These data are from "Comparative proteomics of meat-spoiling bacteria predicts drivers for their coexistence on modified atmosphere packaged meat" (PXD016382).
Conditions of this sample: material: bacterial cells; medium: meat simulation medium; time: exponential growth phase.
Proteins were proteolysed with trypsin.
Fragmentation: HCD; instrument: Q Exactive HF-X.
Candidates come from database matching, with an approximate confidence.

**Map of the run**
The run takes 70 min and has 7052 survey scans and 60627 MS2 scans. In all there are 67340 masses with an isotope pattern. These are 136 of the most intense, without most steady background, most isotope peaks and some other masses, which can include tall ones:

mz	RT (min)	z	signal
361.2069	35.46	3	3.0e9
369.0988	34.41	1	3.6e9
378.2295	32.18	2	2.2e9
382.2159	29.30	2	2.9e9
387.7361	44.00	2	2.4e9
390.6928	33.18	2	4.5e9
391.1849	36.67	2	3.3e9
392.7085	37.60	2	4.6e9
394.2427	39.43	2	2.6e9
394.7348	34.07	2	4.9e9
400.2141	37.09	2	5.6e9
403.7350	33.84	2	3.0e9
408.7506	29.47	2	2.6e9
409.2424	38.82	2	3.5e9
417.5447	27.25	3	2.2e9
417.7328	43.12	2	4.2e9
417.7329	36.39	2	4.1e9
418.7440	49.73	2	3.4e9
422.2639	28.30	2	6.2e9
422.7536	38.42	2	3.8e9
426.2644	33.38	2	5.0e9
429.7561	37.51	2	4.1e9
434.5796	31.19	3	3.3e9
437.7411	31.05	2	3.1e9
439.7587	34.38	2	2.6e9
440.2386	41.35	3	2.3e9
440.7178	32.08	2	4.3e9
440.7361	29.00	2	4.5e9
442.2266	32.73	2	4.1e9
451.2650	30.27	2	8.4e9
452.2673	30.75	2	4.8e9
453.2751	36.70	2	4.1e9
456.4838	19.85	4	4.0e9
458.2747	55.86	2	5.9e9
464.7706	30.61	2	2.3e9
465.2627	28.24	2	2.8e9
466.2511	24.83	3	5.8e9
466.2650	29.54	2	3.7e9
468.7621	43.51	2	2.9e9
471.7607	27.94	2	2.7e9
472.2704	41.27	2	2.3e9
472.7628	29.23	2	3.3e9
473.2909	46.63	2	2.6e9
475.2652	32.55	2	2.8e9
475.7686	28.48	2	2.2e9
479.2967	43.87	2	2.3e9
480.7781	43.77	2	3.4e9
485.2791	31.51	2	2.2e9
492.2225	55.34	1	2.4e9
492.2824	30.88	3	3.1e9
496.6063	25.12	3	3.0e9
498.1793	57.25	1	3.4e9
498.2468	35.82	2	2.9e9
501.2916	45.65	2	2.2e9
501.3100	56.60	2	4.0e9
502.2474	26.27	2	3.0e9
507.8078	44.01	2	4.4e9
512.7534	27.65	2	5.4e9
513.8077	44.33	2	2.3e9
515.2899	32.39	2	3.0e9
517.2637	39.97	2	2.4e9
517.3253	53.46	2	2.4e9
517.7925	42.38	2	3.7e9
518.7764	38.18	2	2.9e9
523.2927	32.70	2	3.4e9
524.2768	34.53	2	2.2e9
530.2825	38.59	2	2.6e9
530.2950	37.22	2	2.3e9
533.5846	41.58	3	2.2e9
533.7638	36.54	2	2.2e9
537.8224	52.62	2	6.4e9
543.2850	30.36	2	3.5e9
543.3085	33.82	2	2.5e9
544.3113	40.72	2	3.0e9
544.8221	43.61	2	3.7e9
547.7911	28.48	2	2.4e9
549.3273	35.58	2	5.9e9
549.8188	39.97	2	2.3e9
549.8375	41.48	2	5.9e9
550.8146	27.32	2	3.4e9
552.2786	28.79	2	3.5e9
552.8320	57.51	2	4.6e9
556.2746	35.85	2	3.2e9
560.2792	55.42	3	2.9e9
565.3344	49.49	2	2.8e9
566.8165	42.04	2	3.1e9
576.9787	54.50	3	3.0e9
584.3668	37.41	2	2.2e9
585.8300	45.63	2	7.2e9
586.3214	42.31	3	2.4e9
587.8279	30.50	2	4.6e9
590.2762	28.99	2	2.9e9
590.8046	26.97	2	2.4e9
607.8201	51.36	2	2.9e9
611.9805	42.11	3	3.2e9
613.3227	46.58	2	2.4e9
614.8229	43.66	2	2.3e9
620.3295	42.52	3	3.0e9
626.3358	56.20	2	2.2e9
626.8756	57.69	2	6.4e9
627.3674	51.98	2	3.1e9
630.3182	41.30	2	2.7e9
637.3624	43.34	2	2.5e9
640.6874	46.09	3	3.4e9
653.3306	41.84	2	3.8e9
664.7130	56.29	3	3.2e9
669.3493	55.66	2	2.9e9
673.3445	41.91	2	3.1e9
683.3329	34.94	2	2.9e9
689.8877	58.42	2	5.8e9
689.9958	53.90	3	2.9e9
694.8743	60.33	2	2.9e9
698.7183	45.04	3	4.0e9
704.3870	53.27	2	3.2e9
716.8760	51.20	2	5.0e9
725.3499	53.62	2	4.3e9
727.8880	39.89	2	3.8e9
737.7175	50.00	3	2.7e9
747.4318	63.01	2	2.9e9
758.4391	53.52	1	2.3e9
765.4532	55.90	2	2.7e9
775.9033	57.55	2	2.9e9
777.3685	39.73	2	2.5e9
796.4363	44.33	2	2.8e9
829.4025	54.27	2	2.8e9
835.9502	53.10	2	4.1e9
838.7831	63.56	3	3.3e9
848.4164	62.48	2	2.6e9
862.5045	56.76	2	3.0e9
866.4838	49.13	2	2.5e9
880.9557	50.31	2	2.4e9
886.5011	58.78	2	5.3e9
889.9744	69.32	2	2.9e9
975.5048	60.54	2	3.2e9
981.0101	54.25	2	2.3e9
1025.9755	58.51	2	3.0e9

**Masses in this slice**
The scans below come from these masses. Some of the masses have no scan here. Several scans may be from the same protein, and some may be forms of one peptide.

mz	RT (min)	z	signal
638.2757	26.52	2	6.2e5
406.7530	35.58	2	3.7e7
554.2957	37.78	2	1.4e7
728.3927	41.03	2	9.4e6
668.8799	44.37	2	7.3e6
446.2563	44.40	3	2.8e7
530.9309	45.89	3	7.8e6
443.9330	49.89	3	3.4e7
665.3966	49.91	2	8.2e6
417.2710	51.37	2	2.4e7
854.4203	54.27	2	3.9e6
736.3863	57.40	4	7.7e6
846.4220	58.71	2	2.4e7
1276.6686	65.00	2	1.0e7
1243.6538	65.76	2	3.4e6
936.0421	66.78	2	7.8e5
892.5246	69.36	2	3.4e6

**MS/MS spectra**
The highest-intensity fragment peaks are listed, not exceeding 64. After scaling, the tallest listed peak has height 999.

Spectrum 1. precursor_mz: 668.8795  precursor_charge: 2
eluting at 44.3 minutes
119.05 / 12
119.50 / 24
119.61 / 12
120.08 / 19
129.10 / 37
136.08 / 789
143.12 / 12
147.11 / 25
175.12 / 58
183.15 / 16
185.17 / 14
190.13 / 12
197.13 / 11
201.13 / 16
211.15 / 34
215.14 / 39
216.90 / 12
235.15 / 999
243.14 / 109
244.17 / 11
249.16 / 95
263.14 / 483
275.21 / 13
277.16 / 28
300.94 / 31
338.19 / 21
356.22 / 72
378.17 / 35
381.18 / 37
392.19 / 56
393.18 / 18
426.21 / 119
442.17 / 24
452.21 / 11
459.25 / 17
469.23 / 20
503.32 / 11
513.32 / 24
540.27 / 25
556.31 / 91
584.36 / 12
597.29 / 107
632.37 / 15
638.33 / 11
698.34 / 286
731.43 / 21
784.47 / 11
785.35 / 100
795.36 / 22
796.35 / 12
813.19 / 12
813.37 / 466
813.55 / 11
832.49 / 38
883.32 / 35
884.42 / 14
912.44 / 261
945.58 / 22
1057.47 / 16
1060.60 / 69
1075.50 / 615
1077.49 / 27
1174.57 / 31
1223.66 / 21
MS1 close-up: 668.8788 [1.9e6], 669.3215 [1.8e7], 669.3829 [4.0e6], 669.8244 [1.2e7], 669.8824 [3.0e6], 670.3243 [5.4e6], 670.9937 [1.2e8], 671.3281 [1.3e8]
Possible peptides:
1. IYDLTVEDLKK, probability 0.99
Peak assignments:
mz,ion
129.10,y1-H2O
136.08,Y immonium
147.11,y1
249.16,a2
275.21,y2
277.16,b2
392.19,b3
503.32,y4
632.37,y5
731.43,y6
832.49,y7
945.58,y8
1060.60,y9
1223.66,y10
Apparently also in the isolation window: YVYVDTGAMYR, 2+, precursor 669.32. Ions: y1 175.12, b2 263.14, y2 338.19, b3 426.21, y3 469.23, y5 597.29, y6 698.34, y7 813.37, y8 912.44, y9 1075.50, y10 1174.57

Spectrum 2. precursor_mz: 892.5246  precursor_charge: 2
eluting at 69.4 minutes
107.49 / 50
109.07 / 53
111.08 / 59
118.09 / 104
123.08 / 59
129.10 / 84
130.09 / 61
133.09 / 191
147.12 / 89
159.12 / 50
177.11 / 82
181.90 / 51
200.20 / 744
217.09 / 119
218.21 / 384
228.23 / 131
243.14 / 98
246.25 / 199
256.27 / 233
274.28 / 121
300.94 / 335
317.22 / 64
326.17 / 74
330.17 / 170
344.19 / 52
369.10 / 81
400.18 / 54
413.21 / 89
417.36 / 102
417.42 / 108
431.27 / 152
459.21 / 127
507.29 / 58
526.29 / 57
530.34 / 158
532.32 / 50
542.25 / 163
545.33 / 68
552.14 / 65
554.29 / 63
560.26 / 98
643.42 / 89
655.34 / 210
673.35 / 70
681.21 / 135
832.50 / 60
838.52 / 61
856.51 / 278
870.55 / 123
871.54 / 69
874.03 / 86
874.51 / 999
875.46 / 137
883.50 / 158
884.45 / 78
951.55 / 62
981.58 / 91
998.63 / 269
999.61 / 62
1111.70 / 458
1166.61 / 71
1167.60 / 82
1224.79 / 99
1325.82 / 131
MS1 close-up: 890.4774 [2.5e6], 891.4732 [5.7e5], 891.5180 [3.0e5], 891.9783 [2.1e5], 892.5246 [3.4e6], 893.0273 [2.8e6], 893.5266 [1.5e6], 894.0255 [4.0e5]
Possible peptides:
1. TDLETILQNLIVNAVK, probability 0.99
Peak assignments:
mz,ion
129.10,y1-H2O
130.09,y1-NH3
147.12,y1
217.09,b2
317.22,y3
330.17,b3
344.19,int(LET)
431.27,y4
459.21,b4
530.34,y5
542.25,b5-H2O
560.26,b5
643.42,y6
655.34,b6-H2O
673.35,b6
870.55,y8
883.50,parent-H2O++
981.58,y9-NH3
998.63,y9
1111.70,y10
1224.79,y11
1325.82,y12

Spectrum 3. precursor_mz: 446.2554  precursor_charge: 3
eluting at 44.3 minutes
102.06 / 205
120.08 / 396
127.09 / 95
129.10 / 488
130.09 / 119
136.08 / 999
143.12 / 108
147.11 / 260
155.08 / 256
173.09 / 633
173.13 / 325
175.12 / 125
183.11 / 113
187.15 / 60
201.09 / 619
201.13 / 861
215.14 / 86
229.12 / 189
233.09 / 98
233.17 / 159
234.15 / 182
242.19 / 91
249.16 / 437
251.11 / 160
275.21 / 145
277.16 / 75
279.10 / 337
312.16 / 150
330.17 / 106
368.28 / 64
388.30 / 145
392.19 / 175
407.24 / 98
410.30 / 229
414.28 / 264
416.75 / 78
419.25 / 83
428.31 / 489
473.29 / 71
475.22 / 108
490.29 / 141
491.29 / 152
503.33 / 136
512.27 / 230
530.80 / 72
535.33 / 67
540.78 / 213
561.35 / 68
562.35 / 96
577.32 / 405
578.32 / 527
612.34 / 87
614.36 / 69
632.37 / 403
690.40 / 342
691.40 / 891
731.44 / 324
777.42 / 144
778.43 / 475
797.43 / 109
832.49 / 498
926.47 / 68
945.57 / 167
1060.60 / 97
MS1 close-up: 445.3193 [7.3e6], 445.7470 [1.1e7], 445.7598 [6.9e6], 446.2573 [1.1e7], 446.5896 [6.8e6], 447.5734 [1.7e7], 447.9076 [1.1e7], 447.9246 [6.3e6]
Same neutral mass as scan 1, in a different charge state and at about the same time. Shared peaks include scan 1's y1, y2, y4, y5, y6, y7, y8 and y9.
Possible peptides:
1. IYDLTVEDLKK, probability 0.99
Peak assignments:
mz,ion
102.06,E immonium
129.10,y1-H2O
130.09,y1-NH3
136.08,Y immonium
147.11,y1
249.16,a2
275.21,y2
277.16,b2
312.16,int(DLT-H2O)
330.17,int(DLT)
388.30,y3
392.19,b3
416.75,y7++
473.29,y8++
503.33,y4
530.80,y9++
612.34,y10++
614.36,y5-H2O
632.37,y5
731.44,y6
832.49,y7
945.57,y8
1060.60,y9
Apparently also in the isolation window: AELSALMR, 2+, precursor 445.75. Ions: y1 175.12, b2 201.09, y3 419.25, y4 490.29, y5 577.32, y6 690.40

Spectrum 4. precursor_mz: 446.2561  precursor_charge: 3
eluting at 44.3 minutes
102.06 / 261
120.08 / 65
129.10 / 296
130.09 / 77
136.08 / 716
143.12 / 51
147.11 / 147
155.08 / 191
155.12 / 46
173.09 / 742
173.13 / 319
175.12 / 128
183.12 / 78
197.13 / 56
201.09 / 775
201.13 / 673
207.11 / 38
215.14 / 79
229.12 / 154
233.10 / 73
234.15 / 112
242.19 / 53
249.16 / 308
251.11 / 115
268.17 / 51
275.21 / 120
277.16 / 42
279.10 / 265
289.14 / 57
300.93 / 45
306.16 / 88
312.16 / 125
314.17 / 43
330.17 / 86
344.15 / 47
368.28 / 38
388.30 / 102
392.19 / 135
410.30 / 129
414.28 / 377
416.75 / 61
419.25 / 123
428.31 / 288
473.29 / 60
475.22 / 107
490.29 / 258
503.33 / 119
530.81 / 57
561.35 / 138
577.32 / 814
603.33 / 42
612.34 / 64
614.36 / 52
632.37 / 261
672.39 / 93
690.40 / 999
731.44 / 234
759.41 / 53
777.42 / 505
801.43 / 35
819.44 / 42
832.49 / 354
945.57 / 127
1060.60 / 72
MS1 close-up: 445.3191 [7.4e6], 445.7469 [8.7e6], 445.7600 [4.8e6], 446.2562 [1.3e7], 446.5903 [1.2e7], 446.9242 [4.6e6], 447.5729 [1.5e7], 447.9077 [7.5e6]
The same neutral mass as scan 1, in a different charge state and at about the same time. Shared peaks include scan 1's y1, y2, y4, y5, y6, y7, y8 and y9.
Possible peptides:
1. IYDLTVEDLKK, probability 0.99
Peak assignments:
mz,ion
102.06,E immonium
129.10,y1-H2O
130.09,y1-NH3
136.08,Y immonium
147.11,y1
249.16,a2
275.21,y2
277.16,b2
312.16,int(DLT-H2O)
330.17,int(DLT)
344.15,int(VED)
388.30,y3
392.19,b3
416.75,y7++
473.29,y8++
503.33,y4
530.81,y9++
603.33,y10-H2O++
612.34,y10++
614.36,y5-H2O
632.37,y5
731.44,y6
832.49,y7
945.57,y8
1060.60,y9
Apparently also in the isolation window: AELSALMR, 2+, precursor 445.75. Ions: y1 175.12, b2 201.09, y2 306.16, b3 314.17, y3 419.25, y4 490.29, y5 577.32, y6 690.40

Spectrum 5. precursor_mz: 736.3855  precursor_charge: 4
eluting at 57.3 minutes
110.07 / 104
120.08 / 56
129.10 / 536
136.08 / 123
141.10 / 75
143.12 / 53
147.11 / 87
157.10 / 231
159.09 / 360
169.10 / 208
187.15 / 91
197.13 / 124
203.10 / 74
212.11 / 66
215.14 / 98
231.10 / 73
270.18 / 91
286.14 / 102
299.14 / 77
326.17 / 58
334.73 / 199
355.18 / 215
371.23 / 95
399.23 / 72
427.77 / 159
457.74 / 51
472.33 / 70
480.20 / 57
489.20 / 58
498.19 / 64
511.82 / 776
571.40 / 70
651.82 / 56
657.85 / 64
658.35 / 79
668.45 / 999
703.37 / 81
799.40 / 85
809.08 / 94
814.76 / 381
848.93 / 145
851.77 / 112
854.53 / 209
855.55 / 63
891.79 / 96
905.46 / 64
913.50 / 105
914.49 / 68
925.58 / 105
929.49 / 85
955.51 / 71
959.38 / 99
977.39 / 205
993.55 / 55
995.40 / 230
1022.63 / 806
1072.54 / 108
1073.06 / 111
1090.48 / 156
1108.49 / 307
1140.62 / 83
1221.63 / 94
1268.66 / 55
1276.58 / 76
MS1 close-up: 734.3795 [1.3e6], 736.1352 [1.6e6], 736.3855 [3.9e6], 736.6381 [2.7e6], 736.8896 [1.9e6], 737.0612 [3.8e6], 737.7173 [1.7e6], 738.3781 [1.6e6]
Possible peptides:
1. GVLTEPNSPHYDLIHQFNTLQNYIK selected as M+1, probability 0.85
2. GVLTEPN[Deamidated]SPHYDLIHQFNTLQNYIK, probability 0.05
Peak assignments under the best match:
mz,ion
110.07,H immonium
120.08,F immonium
129.10,a2
136.08,Y immonium
147.11,y1
157.10,b2
270.18,b3
299.14,int(PNS)
371.23,b4
703.37,y11++
814.76,y20+++
955.51,y15++
993.55,y8
1140.62,y9
1221.63,y20++

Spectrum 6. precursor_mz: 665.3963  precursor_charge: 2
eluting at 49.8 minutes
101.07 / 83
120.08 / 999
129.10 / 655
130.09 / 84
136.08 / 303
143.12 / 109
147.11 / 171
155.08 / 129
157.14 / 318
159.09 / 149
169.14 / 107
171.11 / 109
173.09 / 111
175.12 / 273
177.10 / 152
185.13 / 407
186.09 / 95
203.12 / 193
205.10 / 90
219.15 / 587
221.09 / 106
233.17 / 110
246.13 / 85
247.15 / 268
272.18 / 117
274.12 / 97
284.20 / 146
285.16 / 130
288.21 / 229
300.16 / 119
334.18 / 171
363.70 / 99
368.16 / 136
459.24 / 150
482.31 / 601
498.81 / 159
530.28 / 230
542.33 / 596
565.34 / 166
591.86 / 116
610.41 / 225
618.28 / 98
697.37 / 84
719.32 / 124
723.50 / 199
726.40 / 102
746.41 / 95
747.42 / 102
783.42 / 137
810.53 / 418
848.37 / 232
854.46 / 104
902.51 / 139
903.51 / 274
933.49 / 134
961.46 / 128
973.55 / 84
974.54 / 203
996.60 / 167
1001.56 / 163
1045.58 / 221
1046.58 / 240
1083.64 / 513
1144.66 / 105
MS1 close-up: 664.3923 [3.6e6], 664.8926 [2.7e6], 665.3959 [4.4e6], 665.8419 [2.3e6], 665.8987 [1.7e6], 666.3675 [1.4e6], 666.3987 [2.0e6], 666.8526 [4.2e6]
Possible peptides:
1. FVSWSLKPLPR, probability 0.99
Peak assignments:
mz,ion
120.08,F immonium
159.09,W immonium
175.12,y1
219.15,a2
246.13,int(SW-CO)
247.15,b2
272.18,y2
274.12,int(SW)
334.18,b3
482.31,y4
498.81,y8++
542.33,y9++
591.86,y10++
610.41,y5
723.50,y6
810.53,y7
1083.64,y9
Apparently also in the isolation window: AIVAAGVEEVTIR, 2+, precursor 664.39. Ions: b2 185.13, b3 284.20, y2 288.21, y6 746.41, y8 902.51, y9 973.55

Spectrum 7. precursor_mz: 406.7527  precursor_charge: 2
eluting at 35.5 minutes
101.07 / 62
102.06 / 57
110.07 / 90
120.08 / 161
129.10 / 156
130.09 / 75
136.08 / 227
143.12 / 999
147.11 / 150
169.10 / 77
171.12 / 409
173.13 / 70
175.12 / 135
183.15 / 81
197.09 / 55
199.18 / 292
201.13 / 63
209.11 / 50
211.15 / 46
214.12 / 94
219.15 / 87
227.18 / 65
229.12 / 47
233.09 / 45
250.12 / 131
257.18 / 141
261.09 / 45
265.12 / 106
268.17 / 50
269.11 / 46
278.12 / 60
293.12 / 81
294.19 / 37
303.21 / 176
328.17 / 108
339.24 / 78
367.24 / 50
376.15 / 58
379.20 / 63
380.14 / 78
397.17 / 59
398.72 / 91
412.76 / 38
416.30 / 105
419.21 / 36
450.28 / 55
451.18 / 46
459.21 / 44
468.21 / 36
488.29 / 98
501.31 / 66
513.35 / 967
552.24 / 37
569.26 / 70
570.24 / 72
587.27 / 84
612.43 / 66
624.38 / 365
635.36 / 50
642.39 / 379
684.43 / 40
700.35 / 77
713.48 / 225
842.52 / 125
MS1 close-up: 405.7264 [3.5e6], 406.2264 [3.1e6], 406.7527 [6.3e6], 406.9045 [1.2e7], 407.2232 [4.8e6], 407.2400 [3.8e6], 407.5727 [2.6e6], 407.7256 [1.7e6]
Possible peptides:
1. AVEPLGVK, probability 0.60
Peak assignments:
mz,ion
129.10,y1-H2O
130.09,y1-NH3
143.12,a2
147.11,y1
171.12,b2
303.21,y3
367.24,int(PLGV)
379.20,b4-H2O
624.38,y6-H2O
642.39,y6

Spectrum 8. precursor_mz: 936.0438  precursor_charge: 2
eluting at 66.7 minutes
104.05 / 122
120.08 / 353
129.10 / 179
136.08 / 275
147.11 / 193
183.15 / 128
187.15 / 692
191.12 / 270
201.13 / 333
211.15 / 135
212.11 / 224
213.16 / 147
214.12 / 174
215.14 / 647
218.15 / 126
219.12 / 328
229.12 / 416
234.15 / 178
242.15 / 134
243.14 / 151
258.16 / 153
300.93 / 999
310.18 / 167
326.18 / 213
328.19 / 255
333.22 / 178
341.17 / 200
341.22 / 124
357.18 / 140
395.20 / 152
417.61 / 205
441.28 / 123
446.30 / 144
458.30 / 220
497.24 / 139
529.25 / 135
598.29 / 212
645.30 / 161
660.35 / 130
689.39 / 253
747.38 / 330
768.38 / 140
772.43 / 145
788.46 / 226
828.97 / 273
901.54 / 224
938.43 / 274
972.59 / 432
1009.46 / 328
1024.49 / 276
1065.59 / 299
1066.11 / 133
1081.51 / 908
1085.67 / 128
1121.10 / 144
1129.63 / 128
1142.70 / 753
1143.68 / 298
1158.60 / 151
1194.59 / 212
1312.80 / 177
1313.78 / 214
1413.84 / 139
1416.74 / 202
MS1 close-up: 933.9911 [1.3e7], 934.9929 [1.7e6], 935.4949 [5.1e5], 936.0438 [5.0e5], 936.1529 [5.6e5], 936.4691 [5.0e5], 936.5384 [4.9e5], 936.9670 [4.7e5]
Possible peptides:
1. TIAN[Deamidated]GTGLGLAIVNEIVSK, probability 0.90
Peak assignments:
mz,ion
129.10,y1-H2O
147.11,y1
187.15,a2
215.14,b2
234.15,y2
242.15,int(GLA)
333.22,y3
341.22,int(GLGL)
357.18,int(NEI)
446.30,y4
598.29,b7-H2O
689.39,y6
788.46,y7
828.97,y17++
901.54,y8
972.59,y9
1085.67,y10
1142.70,y11
1312.80,y13
1413.84,y14

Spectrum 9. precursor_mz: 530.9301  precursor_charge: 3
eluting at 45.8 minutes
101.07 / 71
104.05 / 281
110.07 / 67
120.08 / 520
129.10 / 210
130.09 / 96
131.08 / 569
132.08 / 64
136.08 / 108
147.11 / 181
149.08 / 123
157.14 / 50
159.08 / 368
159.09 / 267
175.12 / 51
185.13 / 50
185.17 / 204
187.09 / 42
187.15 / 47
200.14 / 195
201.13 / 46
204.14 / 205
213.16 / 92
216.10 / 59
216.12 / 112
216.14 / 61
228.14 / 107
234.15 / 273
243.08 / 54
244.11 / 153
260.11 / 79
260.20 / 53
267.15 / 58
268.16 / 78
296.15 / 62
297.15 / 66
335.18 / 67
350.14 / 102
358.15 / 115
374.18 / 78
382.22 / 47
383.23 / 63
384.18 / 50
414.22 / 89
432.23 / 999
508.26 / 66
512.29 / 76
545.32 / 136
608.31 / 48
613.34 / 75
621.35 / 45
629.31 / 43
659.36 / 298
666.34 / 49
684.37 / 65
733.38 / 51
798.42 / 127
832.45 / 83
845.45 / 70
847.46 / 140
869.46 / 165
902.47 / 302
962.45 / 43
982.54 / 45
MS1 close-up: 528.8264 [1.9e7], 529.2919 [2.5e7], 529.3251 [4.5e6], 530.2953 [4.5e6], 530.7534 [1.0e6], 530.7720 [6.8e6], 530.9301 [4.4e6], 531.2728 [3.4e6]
Possible peptides:
1. MQSDFLANASHELK, probability 0.99
Peak assignments:
mz,ion
101.07,Q immonium
104.05,M immonium
110.07,H immonium
120.08,F immonium
129.10,y1-H2O
130.09,y1-NH3
147.11,y1
243.08,b2-NH3
260.11,b2
260.20,y2
350.14,int(SDF)
613.34,y5
666.34,y12++
684.37,y6
798.42,y7
869.46,y8
982.54,y9

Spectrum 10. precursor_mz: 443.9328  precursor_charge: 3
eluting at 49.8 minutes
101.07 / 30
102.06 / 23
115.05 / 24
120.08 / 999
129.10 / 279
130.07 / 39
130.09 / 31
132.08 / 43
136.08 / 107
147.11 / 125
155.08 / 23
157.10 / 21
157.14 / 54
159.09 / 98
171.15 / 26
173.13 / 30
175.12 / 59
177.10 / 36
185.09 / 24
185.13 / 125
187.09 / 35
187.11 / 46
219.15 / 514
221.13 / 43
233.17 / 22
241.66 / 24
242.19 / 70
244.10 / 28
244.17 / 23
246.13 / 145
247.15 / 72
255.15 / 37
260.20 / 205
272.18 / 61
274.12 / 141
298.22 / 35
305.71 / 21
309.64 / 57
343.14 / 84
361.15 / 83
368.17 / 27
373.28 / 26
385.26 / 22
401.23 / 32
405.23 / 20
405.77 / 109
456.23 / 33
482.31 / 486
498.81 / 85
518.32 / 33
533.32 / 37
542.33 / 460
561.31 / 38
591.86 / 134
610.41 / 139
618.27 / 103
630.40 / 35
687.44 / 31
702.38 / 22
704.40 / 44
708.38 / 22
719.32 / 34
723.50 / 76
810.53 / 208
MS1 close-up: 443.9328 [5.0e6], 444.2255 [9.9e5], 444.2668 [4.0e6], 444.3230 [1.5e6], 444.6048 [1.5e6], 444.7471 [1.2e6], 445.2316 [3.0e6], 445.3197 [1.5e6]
Same neutral mass as scan 6, in a different charge state and at about the same time. The peaks in common include that scan's y2, y4, y5, y6, y7, y8++, y9++ and y10++.
Possible peptides:
1. FVSWSLKPLPR, probability 0.99
Peak assignments:
mz,ion
120.08,F immonium
159.09,W immonium
175.12,y1
187.11,int(VS)
219.15,a2
241.66,y4++
242.19,int(LK)
246.13,int(SW-CO)
247.15,b2
255.15,y2-NH3
272.18,y2
274.12,int(SW)
305.71,y5++
343.14,int(SWS-H2O)
361.15,int(SWS)
385.26,y3
405.77,y7++
482.31,y4
498.81,y8++
533.32,y9-H2O++
542.33,y9++
591.86,y10++
610.41,y5
723.50,y6
810.53,y7

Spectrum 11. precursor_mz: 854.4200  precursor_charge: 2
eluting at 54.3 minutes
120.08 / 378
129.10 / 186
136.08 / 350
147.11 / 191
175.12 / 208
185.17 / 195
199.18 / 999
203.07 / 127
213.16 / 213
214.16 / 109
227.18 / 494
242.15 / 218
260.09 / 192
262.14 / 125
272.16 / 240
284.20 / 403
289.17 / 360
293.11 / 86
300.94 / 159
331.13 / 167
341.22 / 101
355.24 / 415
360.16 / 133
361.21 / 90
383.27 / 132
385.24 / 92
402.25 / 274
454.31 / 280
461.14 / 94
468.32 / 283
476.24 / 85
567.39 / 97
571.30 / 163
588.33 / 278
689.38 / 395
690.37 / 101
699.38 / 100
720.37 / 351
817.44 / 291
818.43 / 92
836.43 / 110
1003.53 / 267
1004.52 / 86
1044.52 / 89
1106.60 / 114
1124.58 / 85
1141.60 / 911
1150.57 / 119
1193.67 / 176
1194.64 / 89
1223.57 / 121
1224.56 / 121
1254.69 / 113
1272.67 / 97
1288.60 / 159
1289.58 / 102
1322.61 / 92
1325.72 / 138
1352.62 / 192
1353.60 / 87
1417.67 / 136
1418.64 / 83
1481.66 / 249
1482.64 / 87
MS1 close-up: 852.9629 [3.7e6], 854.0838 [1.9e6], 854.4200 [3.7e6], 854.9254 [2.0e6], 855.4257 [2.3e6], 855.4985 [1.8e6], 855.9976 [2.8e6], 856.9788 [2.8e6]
Possible peptides:
1. LIESDM[Oxidation]WQTWINR, probability 0.99
Peak assignments:
mz,ion
175.12,y1
199.18,a2
227.18,b2
289.17,y2
402.25,y3
571.30,y4-NH3
588.33,y4
689.38,y5
817.44,y6
1003.53,y7
1150.57,y8
1289.58,b10-NH3
1352.62,y10
1417.67,y11-CH4SO
1481.66,y11

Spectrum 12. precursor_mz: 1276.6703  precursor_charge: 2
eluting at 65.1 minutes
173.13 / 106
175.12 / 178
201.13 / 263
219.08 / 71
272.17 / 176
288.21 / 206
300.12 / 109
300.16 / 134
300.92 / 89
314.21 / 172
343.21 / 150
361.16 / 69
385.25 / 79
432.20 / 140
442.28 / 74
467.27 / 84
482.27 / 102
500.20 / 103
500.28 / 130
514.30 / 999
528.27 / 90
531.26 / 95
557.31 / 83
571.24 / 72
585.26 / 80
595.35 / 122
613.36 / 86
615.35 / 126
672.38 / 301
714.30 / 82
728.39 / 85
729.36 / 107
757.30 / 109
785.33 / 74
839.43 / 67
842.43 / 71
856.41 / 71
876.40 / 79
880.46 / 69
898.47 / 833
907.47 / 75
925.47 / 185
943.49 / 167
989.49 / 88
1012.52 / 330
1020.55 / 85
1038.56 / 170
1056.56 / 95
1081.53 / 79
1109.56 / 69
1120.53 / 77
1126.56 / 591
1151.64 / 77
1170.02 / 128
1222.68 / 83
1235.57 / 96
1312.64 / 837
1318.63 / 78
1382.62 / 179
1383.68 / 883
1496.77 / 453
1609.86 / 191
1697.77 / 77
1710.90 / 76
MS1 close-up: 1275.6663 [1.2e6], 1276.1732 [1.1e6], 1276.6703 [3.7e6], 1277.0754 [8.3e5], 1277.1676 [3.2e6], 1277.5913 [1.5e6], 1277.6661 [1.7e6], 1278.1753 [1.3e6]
Possible peptides:
1. TVLADLDNTLLAWNNPEGTPELR, probability 0.99
Peak assignments:
mz,ion
173.13,a2
175.12,y1
201.13,b2
288.21,y2
300.16,int(LAD)
314.21,b3
385.25,b4
482.27,b5-H2O
500.28,b5
514.30,y4
595.35,b6-H2O
613.36,b6
615.35,y5
672.38,y6
728.39,b7
842.43,b8
880.46,y8-H2O
898.47,y8
925.47,b9-H2O
943.49,b9
1012.52,y9
1038.56,b10-H2O
1056.56,b10
1126.56,y10
1151.64,b11-H2O
1222.68,b12-H2O
1312.64,y11
1383.68,y12
1496.77,y13
1609.86,y14
1710.90,y15
Apparently also in the isolation window: VDPSDAEAADSIFDMLM[Oxidation]GDDVAPR, 2+, precursor 1277.08. Ions: y2 272.17, y3 343.21, y4 442.28, y5 557.31, b6 585.26, b7 714.30, y7 729.36, y8 876.40, y9 989.49, y12 1382.62, y15 1697.77

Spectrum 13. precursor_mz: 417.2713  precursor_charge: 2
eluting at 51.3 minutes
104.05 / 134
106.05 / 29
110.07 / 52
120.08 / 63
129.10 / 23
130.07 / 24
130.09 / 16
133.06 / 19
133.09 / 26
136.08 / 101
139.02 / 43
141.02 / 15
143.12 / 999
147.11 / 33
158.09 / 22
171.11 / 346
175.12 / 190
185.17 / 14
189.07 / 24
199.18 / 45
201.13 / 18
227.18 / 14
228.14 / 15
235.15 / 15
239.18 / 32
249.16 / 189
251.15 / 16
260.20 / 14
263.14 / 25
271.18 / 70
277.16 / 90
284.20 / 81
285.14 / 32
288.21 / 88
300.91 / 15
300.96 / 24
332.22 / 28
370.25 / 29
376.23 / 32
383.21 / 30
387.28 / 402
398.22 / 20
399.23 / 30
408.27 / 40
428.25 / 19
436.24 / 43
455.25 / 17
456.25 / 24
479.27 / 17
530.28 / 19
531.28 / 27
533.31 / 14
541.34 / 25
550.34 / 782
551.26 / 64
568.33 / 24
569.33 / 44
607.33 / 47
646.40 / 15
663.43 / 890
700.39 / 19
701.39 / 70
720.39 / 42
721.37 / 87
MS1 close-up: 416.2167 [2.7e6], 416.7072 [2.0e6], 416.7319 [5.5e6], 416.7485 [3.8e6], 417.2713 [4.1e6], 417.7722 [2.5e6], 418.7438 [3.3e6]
Possible peptides:
1. GILYVLR, probability 0.85
Peak assignments:
mz,ion
136.08,Y immonium
143.12,a2
158.09,y1-NH3
171.11,b2
175.12,y1
199.18,int(IL-CO)
227.18,int(IL)
235.15,int(YV-CO)
249.16,int(LY-CO)
263.14,int(YV)
271.18,y2-NH3
277.16,int(LY)
284.20,b3
288.21,y2
332.22,y5++
370.25,y3-NH3
376.23,int(LYV)
387.28,y3
408.27,parent-H2O++
533.31,y4-NH3
550.34,y4
646.40,y5-NH3
663.43,y5

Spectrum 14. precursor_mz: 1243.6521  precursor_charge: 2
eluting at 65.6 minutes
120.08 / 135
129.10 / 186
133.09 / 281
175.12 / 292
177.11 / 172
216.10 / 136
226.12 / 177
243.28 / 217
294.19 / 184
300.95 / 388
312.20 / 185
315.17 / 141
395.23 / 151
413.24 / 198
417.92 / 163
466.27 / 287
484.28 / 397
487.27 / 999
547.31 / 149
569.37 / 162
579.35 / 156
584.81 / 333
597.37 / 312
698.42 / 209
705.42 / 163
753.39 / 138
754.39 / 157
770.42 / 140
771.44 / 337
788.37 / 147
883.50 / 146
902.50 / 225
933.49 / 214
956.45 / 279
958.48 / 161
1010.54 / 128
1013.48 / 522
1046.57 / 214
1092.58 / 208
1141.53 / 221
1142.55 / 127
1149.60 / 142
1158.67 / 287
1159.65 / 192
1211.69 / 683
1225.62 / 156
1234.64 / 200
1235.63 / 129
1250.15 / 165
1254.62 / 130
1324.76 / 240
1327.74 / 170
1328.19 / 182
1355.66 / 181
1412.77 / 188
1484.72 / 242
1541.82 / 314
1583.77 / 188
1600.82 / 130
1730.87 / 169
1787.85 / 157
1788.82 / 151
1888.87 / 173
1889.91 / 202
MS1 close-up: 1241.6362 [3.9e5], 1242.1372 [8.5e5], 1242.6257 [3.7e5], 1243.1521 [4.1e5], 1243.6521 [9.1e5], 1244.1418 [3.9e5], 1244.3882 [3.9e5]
Possible peptides:
1. TPLTAITGFVETLQGPAGEDPNTR selected as M+1, probability 0.99
Peak assignments:
mz,ion
120.08,F immonium
175.12,y1
216.10,int(NT)
226.12,int(GPA)
294.19,b3-H2O
312.20,b3
395.23,b4-H2O
413.24,b4
466.27,b5-H2O
484.28,b5
487.27,y4
569.37,a6
579.35,b6-H2O
597.37,b6
698.42,b7
788.37,y7
902.50,b9
956.45,y9
1013.48,y10
1141.53,y11
1234.64,parent-NH3++
1254.62,y12
1355.66,y13
1484.72,y14
1583.77,y15
1730.87,y16
1787.85,y17

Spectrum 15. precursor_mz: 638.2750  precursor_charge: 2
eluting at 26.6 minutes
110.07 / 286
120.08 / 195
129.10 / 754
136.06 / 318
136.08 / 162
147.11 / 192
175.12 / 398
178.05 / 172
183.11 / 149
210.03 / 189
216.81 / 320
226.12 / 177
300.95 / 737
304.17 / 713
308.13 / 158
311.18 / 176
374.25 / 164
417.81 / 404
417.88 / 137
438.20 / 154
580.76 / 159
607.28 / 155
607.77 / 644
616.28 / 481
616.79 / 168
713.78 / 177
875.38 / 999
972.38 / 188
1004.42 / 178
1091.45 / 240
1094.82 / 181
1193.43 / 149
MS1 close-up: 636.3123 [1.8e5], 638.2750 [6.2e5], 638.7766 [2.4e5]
Possible peptides: not identified

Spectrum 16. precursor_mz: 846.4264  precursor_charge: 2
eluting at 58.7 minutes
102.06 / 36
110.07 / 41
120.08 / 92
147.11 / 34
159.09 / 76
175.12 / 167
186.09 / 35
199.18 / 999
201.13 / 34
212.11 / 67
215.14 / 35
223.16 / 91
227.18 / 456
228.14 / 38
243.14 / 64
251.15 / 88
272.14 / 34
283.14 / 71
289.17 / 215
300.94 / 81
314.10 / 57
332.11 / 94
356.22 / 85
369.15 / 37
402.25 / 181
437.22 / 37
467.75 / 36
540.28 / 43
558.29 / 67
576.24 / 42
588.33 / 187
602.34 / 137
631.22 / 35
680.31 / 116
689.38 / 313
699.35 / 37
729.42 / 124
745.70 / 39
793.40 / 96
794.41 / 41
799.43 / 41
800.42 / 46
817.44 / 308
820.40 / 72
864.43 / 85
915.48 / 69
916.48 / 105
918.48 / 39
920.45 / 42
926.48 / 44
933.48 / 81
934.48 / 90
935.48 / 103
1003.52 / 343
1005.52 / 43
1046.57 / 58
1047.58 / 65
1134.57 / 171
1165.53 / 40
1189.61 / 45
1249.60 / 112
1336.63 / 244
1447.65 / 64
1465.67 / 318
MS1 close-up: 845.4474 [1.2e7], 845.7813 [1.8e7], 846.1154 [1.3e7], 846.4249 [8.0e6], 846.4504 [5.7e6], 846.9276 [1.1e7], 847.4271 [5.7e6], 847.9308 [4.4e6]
Relative to scan 11, the neutral mass is about 15.99 Da lighter. The peaks in common include that scan's b2, y1, y2, y3, y4, y5, y6 and y7. Shifted by that mass: that scan's y8 to 1134.57, y10 to 1336.63, y11 to 1465.67.
Possible peptides:
1. LIESDMWQTWINR, probability 0.99
Peak assignments:
mz,ion
102.06,E immonium
159.09,W immonium
175.12,y1
199.18,a2
215.14,int(IE-CO)
227.18,b2
228.14,int(IN)
243.14,int(IE)
272.14,y2-NH3
289.17,y2
314.10,int(ESD-H2O)
332.11,int(ESD)
356.22,b3
402.25,y3
540.28,b5-H2O
558.29,b5
588.33,y4
689.38,y5
799.43,y6-H2O
800.42,y6-NH3
817.44,y6
1003.52,y7
1134.57,y8
1249.60,y9
1336.63,y10
1447.65,y11-H2O
1465.67,y11
Apparently also in the isolation window: HIPDDELLILSTGSQGEPMAALAR, 3+, precursor 845.45. Ions: b2 251.15, y7 729.42, b7 820.40, y9 915.48, b8 933.48, b9 1046.57

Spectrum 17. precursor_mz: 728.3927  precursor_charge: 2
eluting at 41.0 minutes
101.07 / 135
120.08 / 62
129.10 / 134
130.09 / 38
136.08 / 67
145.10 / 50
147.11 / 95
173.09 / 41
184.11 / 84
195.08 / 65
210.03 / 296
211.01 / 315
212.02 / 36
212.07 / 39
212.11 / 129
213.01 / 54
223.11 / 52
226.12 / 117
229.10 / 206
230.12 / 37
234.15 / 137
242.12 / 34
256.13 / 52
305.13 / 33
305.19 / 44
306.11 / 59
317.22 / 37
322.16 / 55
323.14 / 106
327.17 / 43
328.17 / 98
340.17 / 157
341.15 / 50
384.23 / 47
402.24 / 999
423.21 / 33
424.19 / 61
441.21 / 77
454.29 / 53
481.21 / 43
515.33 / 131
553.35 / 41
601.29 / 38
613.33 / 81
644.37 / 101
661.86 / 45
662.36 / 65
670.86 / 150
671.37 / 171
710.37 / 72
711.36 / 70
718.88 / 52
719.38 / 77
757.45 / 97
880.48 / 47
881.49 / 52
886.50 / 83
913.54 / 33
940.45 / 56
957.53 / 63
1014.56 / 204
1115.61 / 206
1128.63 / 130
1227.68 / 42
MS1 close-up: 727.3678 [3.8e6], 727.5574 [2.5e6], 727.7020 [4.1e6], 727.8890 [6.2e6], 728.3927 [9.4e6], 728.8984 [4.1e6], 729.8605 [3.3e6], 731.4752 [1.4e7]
Possible peptides:
1. NNVSQNFVVHGLK, probability 0.90
Peak assignments:
mz,ion
101.07,Q immonium
120.08,F immonium
129.10,y1-H2O
130.09,y1-NH3
147.11,y1
212.07,b2-NH3
229.10,b2
317.22,y3
328.17,b3
454.29,y4
553.35,y5
913.54,y8
1128.63,y10
Apparently also in the isolation window: NPQTGAEIEIPASK, 2+, precursor 727.88. Ions: b2 212.11, y2 234.15, y3 305.19, b3 340.17, y4 402.24, b4 441.21, y5 515.33, y6 644.37, y7 757.45, y8 886.50, b9 940.45, y10 1014.56, y11 1115.61

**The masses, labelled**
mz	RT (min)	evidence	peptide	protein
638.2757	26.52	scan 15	unknown	-
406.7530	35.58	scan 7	AVEPLGVK (uncertain)	YqeG family HAD IIIA-type phosphatase (A0AB35FXB5), if the peptide is right
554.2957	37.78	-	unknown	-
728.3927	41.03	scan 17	NNVSQNFVVHGLK	histidine kinase (A0ABM9V4E6)
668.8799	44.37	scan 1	IYDLTVEDLKK	YqeG family HAD IIIA-type phosphatase (A0AB35FXB5)
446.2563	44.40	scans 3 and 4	IYDLTVEDLKK	YqeG family HAD IIIA-type phosphatase (A0AB35FXB5)
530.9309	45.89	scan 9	MQSDFLANASHELK	histidine kinase (A0ABM9V4E6)
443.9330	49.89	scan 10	FVSWSLKPLPR	YqeG family HAD IIIA-type phosphatase (A0AB35FXB5)
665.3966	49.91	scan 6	FVSWSLKPLPR	YqeG family HAD IIIA-type phosphatase (A0AB35FXB5)
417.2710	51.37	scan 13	GILYVLR	YqeG family HAD IIIA-type phosphatase (A0AB35FXB5)
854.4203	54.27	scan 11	LIESDM[Oxidation]WQTWINR	YqeG family HAD IIIA-type phosphatase (A0AB35FXB5)
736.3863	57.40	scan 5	GVLTEPNSPHYDLIHQFNTLQNYIK selected as M+1	histidine kinase (A0ABM9V4E6)
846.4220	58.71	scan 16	LIESDMWQTWINR	YqeG family HAD IIIA-type phosphatase (A0AB35FXB5)
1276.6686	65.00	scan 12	TVLADLDNTLLAWNNPEGTPELR	YqeG family HAD IIIA-type phosphatase (A0AB35FXB5)
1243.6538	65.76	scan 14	TPLTAITGFVETLQGPAGEDPNTR selected as M+1	histidine kinase (A0ABM9V4E6)
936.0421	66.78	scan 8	TIAN[Deamidated]GTGLGLAIVNEIVSK	histidine kinase (A0ABM9V4E6)
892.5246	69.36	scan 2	TDLETILQNLIVNAVK	histidine kinase (A0ABM9V4E6)

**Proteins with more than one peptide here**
- Scans 1, 3, 4, 6, 10, 11, 12, 13 and 16: 5 peptides of YqeG family HAD IIIA-type phosphatase (KII88_01690, A0AB35FXB5). These scans cover residues 15-25, 30-52, 87-104 and 140-152 of its 178 residues. Scan 7 may belong here too.
- Scans 2, 5, 8, 9, 14 and 17: 6 peptides of histidine kinase (C122C_0469, A0ABM9V4E6). These scans cover residues 80-104, 229-266, 330-358 and 410-428 of its 451 residues.